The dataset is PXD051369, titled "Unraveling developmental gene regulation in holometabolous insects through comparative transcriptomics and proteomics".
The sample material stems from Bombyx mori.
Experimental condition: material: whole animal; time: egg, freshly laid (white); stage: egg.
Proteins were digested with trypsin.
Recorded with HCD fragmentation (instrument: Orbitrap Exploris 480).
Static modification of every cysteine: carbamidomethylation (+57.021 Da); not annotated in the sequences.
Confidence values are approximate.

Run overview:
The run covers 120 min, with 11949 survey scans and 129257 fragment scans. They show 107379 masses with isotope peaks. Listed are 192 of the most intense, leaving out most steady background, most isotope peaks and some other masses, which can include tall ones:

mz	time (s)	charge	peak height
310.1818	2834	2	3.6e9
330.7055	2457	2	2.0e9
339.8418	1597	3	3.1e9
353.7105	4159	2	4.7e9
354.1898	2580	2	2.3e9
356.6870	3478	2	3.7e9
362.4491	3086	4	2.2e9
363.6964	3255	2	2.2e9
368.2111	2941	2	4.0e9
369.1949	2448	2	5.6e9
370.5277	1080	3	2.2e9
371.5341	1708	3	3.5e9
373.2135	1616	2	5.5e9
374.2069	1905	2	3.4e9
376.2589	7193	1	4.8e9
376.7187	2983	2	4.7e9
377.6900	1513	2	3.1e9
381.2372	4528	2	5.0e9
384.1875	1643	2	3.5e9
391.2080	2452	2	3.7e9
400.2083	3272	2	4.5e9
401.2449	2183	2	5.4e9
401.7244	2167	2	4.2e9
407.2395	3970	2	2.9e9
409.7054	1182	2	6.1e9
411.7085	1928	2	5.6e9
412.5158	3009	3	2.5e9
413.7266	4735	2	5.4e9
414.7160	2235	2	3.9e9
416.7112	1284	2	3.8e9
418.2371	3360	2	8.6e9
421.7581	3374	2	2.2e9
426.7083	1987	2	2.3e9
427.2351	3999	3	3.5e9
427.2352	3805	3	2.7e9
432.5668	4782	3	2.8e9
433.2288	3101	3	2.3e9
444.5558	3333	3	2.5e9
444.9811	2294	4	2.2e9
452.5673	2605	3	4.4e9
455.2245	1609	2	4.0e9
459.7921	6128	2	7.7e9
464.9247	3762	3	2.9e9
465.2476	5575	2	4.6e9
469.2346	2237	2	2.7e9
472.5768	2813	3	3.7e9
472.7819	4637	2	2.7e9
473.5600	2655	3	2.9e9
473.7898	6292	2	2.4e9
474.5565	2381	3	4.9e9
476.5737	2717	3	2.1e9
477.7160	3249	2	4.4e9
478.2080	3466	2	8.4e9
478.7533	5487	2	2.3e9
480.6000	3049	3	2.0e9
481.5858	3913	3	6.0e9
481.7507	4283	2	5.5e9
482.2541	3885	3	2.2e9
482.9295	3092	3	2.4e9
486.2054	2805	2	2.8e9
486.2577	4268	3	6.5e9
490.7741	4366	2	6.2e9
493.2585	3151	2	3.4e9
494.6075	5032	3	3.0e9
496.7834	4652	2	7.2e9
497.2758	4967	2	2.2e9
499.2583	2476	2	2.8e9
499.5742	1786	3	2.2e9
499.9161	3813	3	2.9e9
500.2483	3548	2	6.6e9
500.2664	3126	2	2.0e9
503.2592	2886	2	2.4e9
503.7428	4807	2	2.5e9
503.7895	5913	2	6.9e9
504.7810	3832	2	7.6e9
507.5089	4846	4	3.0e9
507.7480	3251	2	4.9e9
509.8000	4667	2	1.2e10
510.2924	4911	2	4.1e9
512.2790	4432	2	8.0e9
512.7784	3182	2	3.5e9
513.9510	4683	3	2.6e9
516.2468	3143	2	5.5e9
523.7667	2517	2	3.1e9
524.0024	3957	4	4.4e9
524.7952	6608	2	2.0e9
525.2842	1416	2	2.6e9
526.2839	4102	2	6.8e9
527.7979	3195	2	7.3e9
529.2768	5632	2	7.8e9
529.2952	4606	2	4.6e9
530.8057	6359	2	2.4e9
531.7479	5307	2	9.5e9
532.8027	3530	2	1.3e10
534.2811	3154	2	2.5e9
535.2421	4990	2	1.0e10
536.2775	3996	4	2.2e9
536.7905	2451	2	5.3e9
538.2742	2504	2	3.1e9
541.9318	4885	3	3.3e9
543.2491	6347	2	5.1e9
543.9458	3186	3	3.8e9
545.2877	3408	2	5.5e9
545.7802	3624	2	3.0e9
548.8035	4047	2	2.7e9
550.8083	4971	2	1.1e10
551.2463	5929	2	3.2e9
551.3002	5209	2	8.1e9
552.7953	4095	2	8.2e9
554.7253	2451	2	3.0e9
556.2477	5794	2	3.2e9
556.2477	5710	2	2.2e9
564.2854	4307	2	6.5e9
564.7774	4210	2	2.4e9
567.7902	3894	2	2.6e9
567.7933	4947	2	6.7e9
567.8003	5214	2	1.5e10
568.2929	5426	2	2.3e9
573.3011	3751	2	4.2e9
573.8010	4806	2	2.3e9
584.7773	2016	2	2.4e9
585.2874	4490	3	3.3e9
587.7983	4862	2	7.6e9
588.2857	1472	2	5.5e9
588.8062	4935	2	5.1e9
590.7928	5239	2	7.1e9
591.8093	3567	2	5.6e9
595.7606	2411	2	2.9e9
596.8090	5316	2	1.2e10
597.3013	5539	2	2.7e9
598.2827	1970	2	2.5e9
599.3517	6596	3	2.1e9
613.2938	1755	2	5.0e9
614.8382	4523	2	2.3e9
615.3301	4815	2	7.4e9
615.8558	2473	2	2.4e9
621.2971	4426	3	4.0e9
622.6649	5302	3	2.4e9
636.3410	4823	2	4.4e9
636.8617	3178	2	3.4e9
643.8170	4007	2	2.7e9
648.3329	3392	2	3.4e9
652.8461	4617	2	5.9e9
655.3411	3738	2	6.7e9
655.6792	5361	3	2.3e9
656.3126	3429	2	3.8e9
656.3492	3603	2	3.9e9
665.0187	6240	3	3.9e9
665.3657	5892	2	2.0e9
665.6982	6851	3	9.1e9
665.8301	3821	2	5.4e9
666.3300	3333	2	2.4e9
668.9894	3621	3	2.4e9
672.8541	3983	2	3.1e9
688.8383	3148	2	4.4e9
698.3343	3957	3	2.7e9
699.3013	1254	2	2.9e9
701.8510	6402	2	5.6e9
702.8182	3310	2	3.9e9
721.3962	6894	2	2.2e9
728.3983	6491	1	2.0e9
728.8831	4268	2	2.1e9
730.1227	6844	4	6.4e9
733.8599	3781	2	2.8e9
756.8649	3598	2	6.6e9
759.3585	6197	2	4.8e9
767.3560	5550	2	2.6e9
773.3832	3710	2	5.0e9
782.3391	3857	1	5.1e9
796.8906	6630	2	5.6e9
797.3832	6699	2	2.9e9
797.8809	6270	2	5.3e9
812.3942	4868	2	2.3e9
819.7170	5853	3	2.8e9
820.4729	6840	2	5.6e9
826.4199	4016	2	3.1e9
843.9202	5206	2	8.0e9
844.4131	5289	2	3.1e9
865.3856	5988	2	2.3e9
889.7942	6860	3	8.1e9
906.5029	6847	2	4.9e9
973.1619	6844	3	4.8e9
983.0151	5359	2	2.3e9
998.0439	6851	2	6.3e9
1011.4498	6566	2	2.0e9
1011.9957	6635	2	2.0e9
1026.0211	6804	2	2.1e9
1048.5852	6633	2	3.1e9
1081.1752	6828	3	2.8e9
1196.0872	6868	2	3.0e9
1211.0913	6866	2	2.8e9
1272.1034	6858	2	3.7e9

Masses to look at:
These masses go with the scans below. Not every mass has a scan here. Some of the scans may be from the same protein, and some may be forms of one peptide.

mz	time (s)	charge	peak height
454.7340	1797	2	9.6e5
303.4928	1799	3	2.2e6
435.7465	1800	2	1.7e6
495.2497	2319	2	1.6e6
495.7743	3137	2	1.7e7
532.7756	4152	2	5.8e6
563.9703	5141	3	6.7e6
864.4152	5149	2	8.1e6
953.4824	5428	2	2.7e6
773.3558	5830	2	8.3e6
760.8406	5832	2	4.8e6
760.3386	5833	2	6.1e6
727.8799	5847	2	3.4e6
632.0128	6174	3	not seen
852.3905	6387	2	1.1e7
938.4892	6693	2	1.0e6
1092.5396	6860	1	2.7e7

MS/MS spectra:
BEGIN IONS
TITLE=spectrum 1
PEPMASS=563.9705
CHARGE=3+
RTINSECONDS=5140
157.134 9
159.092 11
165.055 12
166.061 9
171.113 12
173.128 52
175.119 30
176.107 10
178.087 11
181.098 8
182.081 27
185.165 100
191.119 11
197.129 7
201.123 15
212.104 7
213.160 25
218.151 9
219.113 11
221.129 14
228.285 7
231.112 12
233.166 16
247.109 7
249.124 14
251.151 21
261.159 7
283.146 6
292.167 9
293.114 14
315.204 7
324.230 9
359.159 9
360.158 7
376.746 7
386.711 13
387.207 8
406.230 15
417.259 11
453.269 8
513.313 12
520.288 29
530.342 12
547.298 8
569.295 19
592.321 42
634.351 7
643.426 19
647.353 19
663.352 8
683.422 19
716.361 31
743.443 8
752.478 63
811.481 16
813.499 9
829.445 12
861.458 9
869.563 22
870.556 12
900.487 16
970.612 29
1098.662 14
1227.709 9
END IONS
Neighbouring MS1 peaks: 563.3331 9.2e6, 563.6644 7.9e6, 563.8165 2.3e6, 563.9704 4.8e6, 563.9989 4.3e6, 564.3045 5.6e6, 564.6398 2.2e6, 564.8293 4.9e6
Peak annotations:
218.151 → y2 +AK
406.230 → y4 +ST
569.295 → y5 +Y
716.361 → y6 +F
829.445 → y7 +I
900.487 → y8 +A
251.151 → b2 +IH
592.321 → b5 +INN
861.458 → b8 +PTA
201.123 → y2-17
386.711 → b7-18(2+)
Possible peptides:
- IHINNPTAIFYSTAK (0.99)

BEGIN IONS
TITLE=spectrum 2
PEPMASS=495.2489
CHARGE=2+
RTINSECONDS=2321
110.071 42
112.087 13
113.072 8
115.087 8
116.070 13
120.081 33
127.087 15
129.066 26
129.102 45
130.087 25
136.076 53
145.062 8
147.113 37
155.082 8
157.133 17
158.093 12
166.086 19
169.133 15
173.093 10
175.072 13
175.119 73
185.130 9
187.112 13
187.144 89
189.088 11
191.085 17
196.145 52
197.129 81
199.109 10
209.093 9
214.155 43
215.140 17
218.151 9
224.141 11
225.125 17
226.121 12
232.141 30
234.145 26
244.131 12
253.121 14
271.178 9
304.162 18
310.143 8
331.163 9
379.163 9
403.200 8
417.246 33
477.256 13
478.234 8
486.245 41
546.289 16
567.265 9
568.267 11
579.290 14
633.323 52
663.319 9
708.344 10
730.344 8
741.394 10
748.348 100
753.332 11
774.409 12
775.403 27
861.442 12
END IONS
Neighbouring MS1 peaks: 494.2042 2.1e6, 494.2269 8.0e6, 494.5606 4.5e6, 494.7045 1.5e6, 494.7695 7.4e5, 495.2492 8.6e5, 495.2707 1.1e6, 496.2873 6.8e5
Peak annotations:
175.119 → y1 +R
304.162 → y2 +E
417.246 → y3 +I
546.289 → y4 +E
633.323 → y5 +S
748.348 → y6 +D
158.093 → y1-17
730.344 → y6-18
224.141 → b2-18
225.125 → b2-17
214.155 → a2
486.245 → precursor-18(2+)
112.087 → immonium R-17
Possible peptides:
- QIDSEIER (0.99)

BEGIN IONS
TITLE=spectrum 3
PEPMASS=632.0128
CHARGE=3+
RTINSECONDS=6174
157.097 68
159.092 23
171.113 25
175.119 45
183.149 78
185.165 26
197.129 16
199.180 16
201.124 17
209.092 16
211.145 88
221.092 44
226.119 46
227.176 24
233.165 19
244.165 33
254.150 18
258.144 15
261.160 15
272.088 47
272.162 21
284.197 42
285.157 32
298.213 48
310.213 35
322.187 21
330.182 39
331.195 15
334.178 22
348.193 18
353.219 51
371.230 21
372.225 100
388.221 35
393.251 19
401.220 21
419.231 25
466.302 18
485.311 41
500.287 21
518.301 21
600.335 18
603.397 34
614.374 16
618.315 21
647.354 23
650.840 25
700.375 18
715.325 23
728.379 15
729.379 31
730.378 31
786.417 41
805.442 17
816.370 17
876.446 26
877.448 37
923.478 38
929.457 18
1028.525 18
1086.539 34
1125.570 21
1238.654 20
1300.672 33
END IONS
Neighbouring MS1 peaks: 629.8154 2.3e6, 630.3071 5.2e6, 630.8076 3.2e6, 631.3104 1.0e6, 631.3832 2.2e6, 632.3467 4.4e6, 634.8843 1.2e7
Peak annotations:
372.225 → y3 +PQK
485.311 → y4 +L
600.335 → y5 +D
786.417 → y6 +W
923.478 → y7 +H
1086.539 → y8 +Y
1300.672 → y10 +TL
650.840 → y10(2+)
700.375 → y11(2+) +V
805.442 → y13(2+) +PL
157.097 → b2 +GV
285.157 → b3 +Q
258.144 → y2-17
310.213 → internal-PLV
159.092 → immonium W
Possible peptides:
- GVQPLVTLYHWDLPQK (0.99)

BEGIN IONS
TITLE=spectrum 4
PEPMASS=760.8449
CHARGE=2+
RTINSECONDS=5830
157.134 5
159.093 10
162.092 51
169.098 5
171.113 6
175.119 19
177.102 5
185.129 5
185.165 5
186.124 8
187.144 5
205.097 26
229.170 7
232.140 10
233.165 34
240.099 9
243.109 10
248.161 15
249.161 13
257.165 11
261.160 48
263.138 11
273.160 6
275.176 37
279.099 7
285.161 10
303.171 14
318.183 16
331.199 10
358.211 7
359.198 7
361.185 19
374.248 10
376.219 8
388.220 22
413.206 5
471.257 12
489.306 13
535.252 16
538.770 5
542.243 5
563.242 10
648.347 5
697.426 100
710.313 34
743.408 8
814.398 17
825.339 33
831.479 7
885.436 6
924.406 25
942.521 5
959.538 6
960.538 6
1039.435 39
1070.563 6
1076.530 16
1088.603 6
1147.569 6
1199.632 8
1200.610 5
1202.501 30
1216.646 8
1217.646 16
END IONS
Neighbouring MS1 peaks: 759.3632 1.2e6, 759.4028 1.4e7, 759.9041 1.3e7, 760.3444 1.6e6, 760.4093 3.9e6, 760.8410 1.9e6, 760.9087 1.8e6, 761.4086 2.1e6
Peak annotations:
175.119 → y1 +R
232.140 → y2 +G
361.185 → y3 +E
563.242 → y5 +SD
710.313 → y6 +F
825.339 → y7 +D
924.406 → y8 +V
1039.435 → y9 +D
1202.501 → y10 +Y
205.097 → b2 +FG
318.183 → b3 +L
177.102 → a2
Possible peptides:
- FGLYDVDFSDEGR via the M+1 peak (0.99)

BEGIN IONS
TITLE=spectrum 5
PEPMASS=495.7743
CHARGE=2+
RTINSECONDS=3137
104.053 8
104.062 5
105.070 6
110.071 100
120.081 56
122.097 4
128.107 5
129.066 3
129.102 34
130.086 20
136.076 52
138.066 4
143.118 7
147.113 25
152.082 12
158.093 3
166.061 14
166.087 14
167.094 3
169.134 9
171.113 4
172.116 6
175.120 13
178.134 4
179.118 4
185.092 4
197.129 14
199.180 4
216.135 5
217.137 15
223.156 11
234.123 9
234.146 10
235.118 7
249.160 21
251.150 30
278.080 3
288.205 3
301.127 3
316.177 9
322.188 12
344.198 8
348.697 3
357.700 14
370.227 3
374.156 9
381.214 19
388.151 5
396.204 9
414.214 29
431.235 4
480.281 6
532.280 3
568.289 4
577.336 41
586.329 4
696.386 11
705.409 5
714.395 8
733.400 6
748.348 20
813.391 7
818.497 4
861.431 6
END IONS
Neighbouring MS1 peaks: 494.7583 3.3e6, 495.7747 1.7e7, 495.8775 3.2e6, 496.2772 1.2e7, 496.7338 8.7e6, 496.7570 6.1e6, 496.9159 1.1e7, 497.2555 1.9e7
Peak annotations:
147.113 → y1 +K
234.146 → y2 +S
381.214 → y3 +F
480.281 → y4 +V
577.336 → y5 +P
714.395 → y6 +H
357.700 → y6(2+)
414.214 → b3 +YLH
129.102 → y1-18
130.086 → y1-17
216.135 → y2-18
696.386 → y6-18
348.697 → y6-18(2+)
396.204 → b3-18
249.160 → a2
169.134 → internal-PV-28
197.129 → internal-PV
223.156 → internal-LH-28
235.118 → internal-HP
251.150 → internal-LH
344.198 → internal-PVF
110.071 → immonium H
120.081 → immonium F
136.076 → immonium Y
Possible peptides:
- YLHPVFSK (0.99)

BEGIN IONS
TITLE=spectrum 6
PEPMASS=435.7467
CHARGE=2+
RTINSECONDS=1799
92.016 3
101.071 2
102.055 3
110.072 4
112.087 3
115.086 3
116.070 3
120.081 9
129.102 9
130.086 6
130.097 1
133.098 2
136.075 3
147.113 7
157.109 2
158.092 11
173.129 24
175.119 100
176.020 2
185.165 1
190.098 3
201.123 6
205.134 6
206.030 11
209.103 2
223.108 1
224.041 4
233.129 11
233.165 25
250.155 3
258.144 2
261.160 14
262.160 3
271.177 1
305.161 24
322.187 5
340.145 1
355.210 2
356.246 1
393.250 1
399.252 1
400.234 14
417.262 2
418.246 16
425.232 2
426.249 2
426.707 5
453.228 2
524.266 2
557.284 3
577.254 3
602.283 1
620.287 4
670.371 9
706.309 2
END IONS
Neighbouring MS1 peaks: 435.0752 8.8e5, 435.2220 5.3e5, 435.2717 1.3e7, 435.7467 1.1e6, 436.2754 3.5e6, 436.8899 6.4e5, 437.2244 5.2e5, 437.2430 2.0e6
Peak annotations:
147.113 → y1 +K
355.210 → y3 +HA
426.249 → y4 +A
557.284 → y5 +M
670.371 → y6 +L
201.123 → b2 +TV
129.102 → y1-18
130.086 → y1-17
173.129 → a2
110.072 → immonium H
Possible peptides:
- TVLMAHAK (0.99)

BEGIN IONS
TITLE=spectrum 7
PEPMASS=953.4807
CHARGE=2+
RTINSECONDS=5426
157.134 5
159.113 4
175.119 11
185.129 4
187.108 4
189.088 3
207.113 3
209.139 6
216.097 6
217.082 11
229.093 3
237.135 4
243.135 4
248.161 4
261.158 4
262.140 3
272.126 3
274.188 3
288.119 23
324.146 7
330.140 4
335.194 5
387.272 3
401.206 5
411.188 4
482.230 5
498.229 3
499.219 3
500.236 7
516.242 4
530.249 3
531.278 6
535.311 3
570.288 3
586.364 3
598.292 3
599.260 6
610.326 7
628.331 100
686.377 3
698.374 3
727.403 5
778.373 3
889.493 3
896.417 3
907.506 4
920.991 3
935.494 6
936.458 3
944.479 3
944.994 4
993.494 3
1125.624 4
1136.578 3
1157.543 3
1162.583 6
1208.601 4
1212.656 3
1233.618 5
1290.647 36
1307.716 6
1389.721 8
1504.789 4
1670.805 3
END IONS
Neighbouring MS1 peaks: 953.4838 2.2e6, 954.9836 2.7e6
Peak annotations:
531.278 → y5
628.331 → y6 +P
727.403 → y7 +V
1125.624 → y11
1212.656 → y12 +S
217.082 → b2 +SE
288.119 → b3 +A
401.206 → b4 +I
530.249 → b5 +E
610.326 → y6-18
189.088 → a2
944.479 → precursor-17(2+)
157.134 → internal-AI-28
185.129 → internal-AI
243.135 → internal-IE
411.188 → internal-PPSE
482.230 → internal-PPSEA
Possible peptides:
- SEAIEYSGDLLVPPSEAK via the M+1 peak (0.99)

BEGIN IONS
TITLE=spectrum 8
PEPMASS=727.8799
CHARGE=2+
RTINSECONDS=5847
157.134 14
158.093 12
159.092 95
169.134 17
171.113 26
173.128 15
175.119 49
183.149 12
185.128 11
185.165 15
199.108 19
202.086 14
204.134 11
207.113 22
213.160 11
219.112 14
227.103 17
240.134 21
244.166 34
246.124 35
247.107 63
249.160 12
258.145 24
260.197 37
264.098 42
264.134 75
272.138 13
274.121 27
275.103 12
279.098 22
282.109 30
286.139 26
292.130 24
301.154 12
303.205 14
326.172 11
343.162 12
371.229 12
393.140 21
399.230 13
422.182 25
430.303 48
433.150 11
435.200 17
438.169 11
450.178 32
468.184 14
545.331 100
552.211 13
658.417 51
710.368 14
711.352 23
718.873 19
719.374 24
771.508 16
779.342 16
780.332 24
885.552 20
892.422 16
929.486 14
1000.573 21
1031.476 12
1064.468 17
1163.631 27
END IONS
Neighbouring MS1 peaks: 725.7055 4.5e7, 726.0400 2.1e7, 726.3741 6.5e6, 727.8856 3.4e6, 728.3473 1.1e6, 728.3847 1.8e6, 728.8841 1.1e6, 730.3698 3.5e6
Peak annotations:
260.197 → y2 +LK
430.303 → y4 +GL
545.331 → y5 +N[Deamidated]
658.417 → y6 +I
771.508 → y7 +L
885.552 → y8 +N
1000.573 → y9 +D
1163.631 → y10 +Y
292.130 → b2 +QY
274.121 → b2-18
275.103 → b2-17
438.169 → b3-17
552.211 → b4-18
779.342 → b6-18
780.332 → b6-17
892.422 → b7-18
1064.468 → b9-18
264.134 → a2
718.873 → precursor-18(2+)
719.374 → precursor-17(2+)
286.139 → internal-IN[Deamidated]G
343.162 → internal-DNL
393.140 → internal-YDN
Possible peptides:
- QYYDNLIN[Deamidated]GLLK (0.99)

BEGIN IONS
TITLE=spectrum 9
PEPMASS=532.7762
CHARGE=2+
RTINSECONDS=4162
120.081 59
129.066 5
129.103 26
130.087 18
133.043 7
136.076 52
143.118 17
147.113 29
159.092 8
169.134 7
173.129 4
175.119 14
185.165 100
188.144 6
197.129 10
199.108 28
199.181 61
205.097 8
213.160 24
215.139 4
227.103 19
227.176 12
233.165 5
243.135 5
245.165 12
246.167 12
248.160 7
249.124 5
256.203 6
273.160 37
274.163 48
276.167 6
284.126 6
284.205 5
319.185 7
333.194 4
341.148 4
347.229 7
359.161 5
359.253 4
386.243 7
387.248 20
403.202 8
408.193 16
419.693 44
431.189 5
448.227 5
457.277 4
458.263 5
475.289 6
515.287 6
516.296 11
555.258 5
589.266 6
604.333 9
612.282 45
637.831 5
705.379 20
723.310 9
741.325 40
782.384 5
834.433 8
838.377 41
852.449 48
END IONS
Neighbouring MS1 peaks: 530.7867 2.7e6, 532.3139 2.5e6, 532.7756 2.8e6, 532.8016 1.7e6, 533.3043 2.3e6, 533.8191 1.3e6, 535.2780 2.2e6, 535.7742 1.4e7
Peak annotations:
147.113 → y1 +K
248.160 → y2 +T
408.193 → y3 +C
555.258 → y4 +F
612.282 → y5 +G
741.325 → y6 +E
838.377 → y7 +P
419.693 → y7(2+)
227.176 → b2 +LL
129.103 → y1-18
130.087 → y1-17
723.310 → y6-18
199.181 → a2
284.126 → internal-PEG
120.081 → immonium F
133.043 → immonium C(cam)
Possible peptides:
- LLPEGFCTK (0.99)
Apparently also in the isolation window: VIFTEQTVK, charge 2, m/z 532.80; its peaks: b2 213.160, y3 347.229, y4 475.289, y5 604.333, y6 705.379, y7 852.449

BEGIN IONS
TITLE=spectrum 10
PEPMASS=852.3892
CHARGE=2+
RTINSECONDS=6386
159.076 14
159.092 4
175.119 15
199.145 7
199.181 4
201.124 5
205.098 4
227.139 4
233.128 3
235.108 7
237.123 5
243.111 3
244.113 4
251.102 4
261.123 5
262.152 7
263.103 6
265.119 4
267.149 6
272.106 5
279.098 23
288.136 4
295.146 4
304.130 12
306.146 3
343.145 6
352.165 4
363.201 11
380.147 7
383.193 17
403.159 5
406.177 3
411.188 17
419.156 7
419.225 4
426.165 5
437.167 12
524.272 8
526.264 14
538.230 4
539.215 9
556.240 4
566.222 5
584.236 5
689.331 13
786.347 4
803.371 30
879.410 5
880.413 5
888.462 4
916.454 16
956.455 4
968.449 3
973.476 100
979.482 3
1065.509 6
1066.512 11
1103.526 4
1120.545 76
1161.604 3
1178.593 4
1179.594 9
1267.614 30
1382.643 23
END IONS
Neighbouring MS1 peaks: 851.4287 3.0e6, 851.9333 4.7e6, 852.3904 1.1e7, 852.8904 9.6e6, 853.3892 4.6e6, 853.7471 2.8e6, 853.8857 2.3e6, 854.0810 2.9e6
Peak annotations:
175.119 → y1 +R
262.152 → y2 +S
363.201 → y3 +T
526.264 → y4 +Y
689.331 → y5 +Y
803.371 → y6 +N
916.454 → y7 +L
973.476 → y8 +G
1120.545 → y9 +F
1267.614 → y10 +F
1382.643 → y11 +D
159.076 → b2 +GT
437.167 → b4 +YD
584.236 → b5 +F
786.347 → y6-17
956.455 → y8-17
1103.526 → y9-17
304.130 → b3-18
419.156 → b4-18
566.222 → b5-18
556.240 → a5
205.098 → internal-FG
235.108 → internal-DF-28
237.123 → internal-TY-28
251.102 → internal-YD-28
263.103 → internal-DF
265.119 → internal-TY
267.149 → internal-FF-28
279.098 → internal-YD
295.146 → internal-FF
352.165 → internal-FFG
380.147 → internal-TYD
426.165 → internal-YDF
Possible peptides:
- GTYDFFGLNYYTSR (0.99)

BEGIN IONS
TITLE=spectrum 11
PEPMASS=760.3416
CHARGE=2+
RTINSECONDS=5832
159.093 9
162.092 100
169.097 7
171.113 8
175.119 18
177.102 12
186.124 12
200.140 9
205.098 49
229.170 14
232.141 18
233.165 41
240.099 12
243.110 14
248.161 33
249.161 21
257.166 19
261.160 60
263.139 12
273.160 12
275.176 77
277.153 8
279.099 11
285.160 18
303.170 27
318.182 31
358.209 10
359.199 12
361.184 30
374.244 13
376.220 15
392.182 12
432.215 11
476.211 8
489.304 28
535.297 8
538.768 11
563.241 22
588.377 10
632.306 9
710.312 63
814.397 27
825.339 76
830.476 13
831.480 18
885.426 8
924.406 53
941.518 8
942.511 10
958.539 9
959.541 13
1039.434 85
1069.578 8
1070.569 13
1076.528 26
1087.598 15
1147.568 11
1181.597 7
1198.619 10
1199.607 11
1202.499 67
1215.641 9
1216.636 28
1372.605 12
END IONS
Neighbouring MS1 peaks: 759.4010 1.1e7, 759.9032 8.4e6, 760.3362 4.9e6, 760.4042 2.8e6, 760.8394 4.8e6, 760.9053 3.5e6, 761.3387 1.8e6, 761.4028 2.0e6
Peak annotations:
175.119 → y1 +R
232.141 → y2 +G
361.184 → y3 +E
476.211 → y4 +D
563.241 → y5 +S
710.312 → y6 +F
825.339 → y7 +D
924.406 → y8 +V
1039.434 → y9 +D
1202.499 → y10 +Y
1372.605 → y12 +GL
205.098 → b2 +FG
318.182 → b3 +L
177.102 → a2
392.182 → internal-LYD
Possible peptides:
- FGLYDVDFSDEGR (0.99)

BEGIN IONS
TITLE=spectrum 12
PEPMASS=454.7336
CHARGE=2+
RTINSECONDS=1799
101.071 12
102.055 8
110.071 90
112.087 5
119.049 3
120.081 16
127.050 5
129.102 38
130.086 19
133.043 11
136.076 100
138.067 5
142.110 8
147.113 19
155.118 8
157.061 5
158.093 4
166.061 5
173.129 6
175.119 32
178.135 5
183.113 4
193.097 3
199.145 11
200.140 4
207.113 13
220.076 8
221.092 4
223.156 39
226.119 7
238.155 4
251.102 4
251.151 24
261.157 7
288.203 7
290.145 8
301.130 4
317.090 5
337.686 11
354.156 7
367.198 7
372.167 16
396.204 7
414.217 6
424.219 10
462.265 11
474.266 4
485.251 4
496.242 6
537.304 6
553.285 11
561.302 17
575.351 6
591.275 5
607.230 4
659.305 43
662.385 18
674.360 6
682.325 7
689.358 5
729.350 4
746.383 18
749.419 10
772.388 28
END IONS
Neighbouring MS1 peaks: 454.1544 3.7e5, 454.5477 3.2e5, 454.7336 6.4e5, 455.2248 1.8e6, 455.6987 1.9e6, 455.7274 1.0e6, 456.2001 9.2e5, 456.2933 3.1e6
Peak annotations:
147.113 → y1 +K
261.157 → y2 +N
424.219 → y3 +Y
537.304 → y4 +I
674.360 → y5 +H
337.686 → y5(2+)
372.167 → b3 +AYH
485.251 → b4 +I
129.102 → y1-18
130.086 → y1-17
354.156 → b3-18
207.113 → a2
414.217 → internal-YHI
110.071 → immonium H
136.076 → immonium Y
Possible peptides:
- AYHIYNK (0.99)

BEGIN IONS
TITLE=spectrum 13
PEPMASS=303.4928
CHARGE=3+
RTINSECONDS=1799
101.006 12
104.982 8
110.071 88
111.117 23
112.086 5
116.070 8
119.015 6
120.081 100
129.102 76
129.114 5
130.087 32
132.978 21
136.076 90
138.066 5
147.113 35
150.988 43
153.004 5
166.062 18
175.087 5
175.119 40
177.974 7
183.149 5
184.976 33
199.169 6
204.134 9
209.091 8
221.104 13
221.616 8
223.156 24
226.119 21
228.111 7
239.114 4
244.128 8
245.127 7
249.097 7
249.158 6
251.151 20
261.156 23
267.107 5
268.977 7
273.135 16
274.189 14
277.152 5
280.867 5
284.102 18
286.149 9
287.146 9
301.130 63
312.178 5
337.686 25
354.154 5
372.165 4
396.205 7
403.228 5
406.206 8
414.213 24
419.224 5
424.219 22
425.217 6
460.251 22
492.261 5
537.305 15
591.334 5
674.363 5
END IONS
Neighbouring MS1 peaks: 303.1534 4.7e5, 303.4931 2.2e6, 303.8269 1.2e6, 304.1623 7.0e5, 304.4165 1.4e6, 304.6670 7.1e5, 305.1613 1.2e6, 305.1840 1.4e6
The same neutral mass as scan 12, at another charge and at about the same time. The peaks in common include scan 12's b3, y1, y2, y3, y4, y5 and y5(2+).
Peak annotations:
147.113 → y1 +K
261.156 → y2 +N
424.219 → y3 +Y
537.305 → y4 +I
674.363 → y5 +H
337.686 → y5(2+)
372.165 → b3 +AYH
129.102 → y1-18
130.087 → y1-17
244.128 → y2-17
406.206 → y3-18
354.154 → b3-18
414.213 → internal-YHI
110.071 → immonium H
136.076 → immonium Y
Possible peptides:
- AYHIYNK (0.99)

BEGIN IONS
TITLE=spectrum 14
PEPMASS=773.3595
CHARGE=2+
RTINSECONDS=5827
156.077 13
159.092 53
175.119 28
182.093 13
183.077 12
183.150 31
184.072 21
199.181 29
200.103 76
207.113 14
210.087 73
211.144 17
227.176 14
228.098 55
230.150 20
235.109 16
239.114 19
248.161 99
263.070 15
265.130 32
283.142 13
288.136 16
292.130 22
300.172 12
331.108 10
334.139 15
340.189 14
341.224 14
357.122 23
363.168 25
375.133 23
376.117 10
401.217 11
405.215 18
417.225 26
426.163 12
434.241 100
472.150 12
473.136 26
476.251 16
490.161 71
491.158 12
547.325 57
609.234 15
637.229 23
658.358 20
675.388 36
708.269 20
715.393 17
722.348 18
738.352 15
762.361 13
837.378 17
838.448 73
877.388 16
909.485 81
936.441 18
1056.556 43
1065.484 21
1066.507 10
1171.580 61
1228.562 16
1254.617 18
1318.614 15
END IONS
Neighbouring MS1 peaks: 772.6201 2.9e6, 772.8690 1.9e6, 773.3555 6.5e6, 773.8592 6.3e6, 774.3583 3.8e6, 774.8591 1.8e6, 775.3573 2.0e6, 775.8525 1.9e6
Peak annotations:
175.119 → y1 +R
401.217 → y3 +PE
722.348 → y6 +FSS
837.378 → y7 +D
936.441 → y8 +V
1065.484 → y9 +E
1228.562 → y10 +Y
300.172 → b3-18
Possible peptides:
- FGLYEVDFSSPER (0.90)

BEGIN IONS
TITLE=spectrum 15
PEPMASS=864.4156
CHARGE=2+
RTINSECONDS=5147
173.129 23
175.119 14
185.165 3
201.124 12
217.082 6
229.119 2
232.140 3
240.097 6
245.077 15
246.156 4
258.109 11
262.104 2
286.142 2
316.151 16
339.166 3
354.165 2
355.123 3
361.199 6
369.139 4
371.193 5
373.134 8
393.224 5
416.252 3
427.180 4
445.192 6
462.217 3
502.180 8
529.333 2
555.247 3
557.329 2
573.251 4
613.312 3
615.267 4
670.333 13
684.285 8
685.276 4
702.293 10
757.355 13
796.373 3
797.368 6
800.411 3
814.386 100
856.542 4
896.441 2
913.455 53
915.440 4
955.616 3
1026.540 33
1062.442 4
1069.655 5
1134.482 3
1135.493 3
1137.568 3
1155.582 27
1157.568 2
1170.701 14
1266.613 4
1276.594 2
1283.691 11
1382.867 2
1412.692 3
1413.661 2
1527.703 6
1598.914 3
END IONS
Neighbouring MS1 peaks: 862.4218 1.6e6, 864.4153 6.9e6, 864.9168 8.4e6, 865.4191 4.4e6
Peak annotations:
175.119 → y1 +R
246.156 → y2 +A
393.224 → y3 +F
613.312 → y5 +GY
670.333 → y6 +G
757.355 → y7 +S
814.386 → y8 +G
913.455 → y9 +V
1026.540 → y10 +L
1155.582 → y11 +E
1412.692 → y13 +EQ
1527.703 → y14 +D
201.124 → b2 +SL
316.151 → b3 +D
445.192 → b4 +E
573.251 → b5 +Q
702.293 → b6 +E
796.373 → y8-18
1137.568 → y11-18
1266.613 → y12-17
427.180 → b4-18
555.247 → b5-18
684.285 → b6-18
685.276 → b6-17
797.368 → b7-18
896.441 → b8-18
173.129 → a2
217.082 → internal-DE-28
229.119 → internal-LD
240.097 → internal-EQ-18
245.077 → internal-DE
258.109 → internal-EQ
355.123 → internal-DEQ-18
371.193 → internal-QEL
373.134 → internal-DEQ
502.180 → internal-DEQE
Possible peptides:
- SLDEQELVGSGGYFAR (0.99)

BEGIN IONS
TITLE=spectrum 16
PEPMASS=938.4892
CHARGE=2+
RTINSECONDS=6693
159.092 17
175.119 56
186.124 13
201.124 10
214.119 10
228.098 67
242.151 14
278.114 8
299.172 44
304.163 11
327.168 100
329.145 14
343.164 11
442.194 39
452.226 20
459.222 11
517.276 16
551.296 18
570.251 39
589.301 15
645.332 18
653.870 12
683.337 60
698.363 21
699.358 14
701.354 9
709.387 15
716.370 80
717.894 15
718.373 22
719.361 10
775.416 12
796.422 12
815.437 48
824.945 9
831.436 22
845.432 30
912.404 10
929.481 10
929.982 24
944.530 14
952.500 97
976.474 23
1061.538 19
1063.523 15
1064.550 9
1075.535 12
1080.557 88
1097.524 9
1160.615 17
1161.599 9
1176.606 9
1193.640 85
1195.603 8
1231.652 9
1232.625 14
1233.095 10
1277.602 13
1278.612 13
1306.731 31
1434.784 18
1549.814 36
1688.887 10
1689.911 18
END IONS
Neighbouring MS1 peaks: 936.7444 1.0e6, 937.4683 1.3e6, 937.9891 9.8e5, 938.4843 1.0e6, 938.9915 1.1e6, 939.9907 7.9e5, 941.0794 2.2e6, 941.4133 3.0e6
Peak annotations:
175.119 → y1 +R
304.163 → y2 +E
517.276 → y4 +NV
645.332 → y5 +Q
716.370 → y6 +A
815.437 → y7 +V
952.500 → y8 +H
1080.557 → y9 +Q
1193.640 → y10 +L
1306.731 → y11 +L
653.870 → y11(2+)
1434.784 → y12 +Q
717.894 → y12(2+)
1549.814 → y13 +D
775.416 → y13(2+)
824.945 → y14(2+) +V
228.098 → b2 +[Acetyl]-AN
327.168 → b3 +V
442.194 → b4 +D
570.251 → b5 +Q
683.337 → b6 +L
796.422 → b7 +L
1061.538 → b9 +QH
1160.615 → b10 +V
1231.652 → b11 +A
698.363 → y6-18
1063.523 → y9-17
1176.606 → y10-17
709.387 → y12-17(2+)
299.172 → a3
929.481 → precursor-18(2+)
929.982 → precursor-17(2+)
186.124 → internal-NV-28
214.119 → internal-NV
242.151 → internal-QL
329.145 → internal-NVD
343.164 → internal-VDQ
Possible peptides:
- [Acetyl]-ANVDQLLQHVAQNVER (0.99)

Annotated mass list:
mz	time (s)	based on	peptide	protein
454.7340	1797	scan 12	AYHIYNK	Myrosinase 1-like (A0A8R2DLZ8)
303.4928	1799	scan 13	AYHIYNK	Myrosinase 1-like (A0A8R2DLZ8)
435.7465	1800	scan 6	TVLMAHAK	Myrosinase 1-like (A0A8R2DLZ8)
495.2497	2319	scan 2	QIDSEIER	Thioredoxin domain-containing protein 9 (A0A8R2C7E0)
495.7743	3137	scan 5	YLHPVFSK	Myrosinase 1-like (A0A8R2DLZ8)
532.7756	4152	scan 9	LLPEGFCTK	Myrosinase 1-like (A0A8R2DLZ8)
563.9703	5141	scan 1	IHINNPTAIFYSTAK	gamma-glutamylcyclotransferase (A0A8R2LUS9)
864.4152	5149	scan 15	SLDEQELVGSGGYFAR	gamma-glutamylcyclotransferase (A0A8R2LUS9)
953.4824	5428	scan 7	SEAIEYSGDLLVPPSEAK via the M+1 peak	Thioredoxin domain-containing protein 9 (A0A8R2C7E0)
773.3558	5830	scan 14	FGLYEVDFSSPER	a variant or close relative of Myrosinase 1-like (A0A8R2DLZ8)
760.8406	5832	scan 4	FGLYDVDFSDEGR via the M+1 peak	a variant or close relative of Myrosinase 1-like (A0A8R2DLZ8)
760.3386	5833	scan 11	FGLYDVDFSDEGR	a variant or close relative of Myrosinase 1-like (A0A8R2DLZ8)
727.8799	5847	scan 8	QYYDNLIN[Deamidated]GLLK	Myrosinase 1-like (A0A8R2DLZ8)
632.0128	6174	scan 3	GVQPLVTLYHWDLPQK	Myrosinase 1-like (A0A8R2DLZ8)
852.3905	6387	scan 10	GTYDFFGLNYYTSR	Myrosinase 1-like (A0A8R2DLZ8)
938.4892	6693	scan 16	[Acetyl]-ANVDQLLQHVAQNVER	Thioredoxin domain-containing protein 9 (A0A8R2C7E0)
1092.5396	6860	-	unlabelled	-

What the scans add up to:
- Scans 1 and 15: 2 peptides of gamma-glutamylcyclotransferase (A0A8R2LUS9). These scans cover residues 45-59 and 103-118 of its 732 residues.
- Scans 2, 7 and 16: 3 peptides of Thioredoxin domain-containing protein 9 (101738690, A0A8R2C7E0). These scans cover residues 2-25 and 172-189 of its 215 residues.
- Scans 3, 4, 5, 6, 8, 9, 10, 11, 12, 13 and 14: 9 peptides of Myrosinase 1-like (A0A8R2DLZ8) or of its close relatives.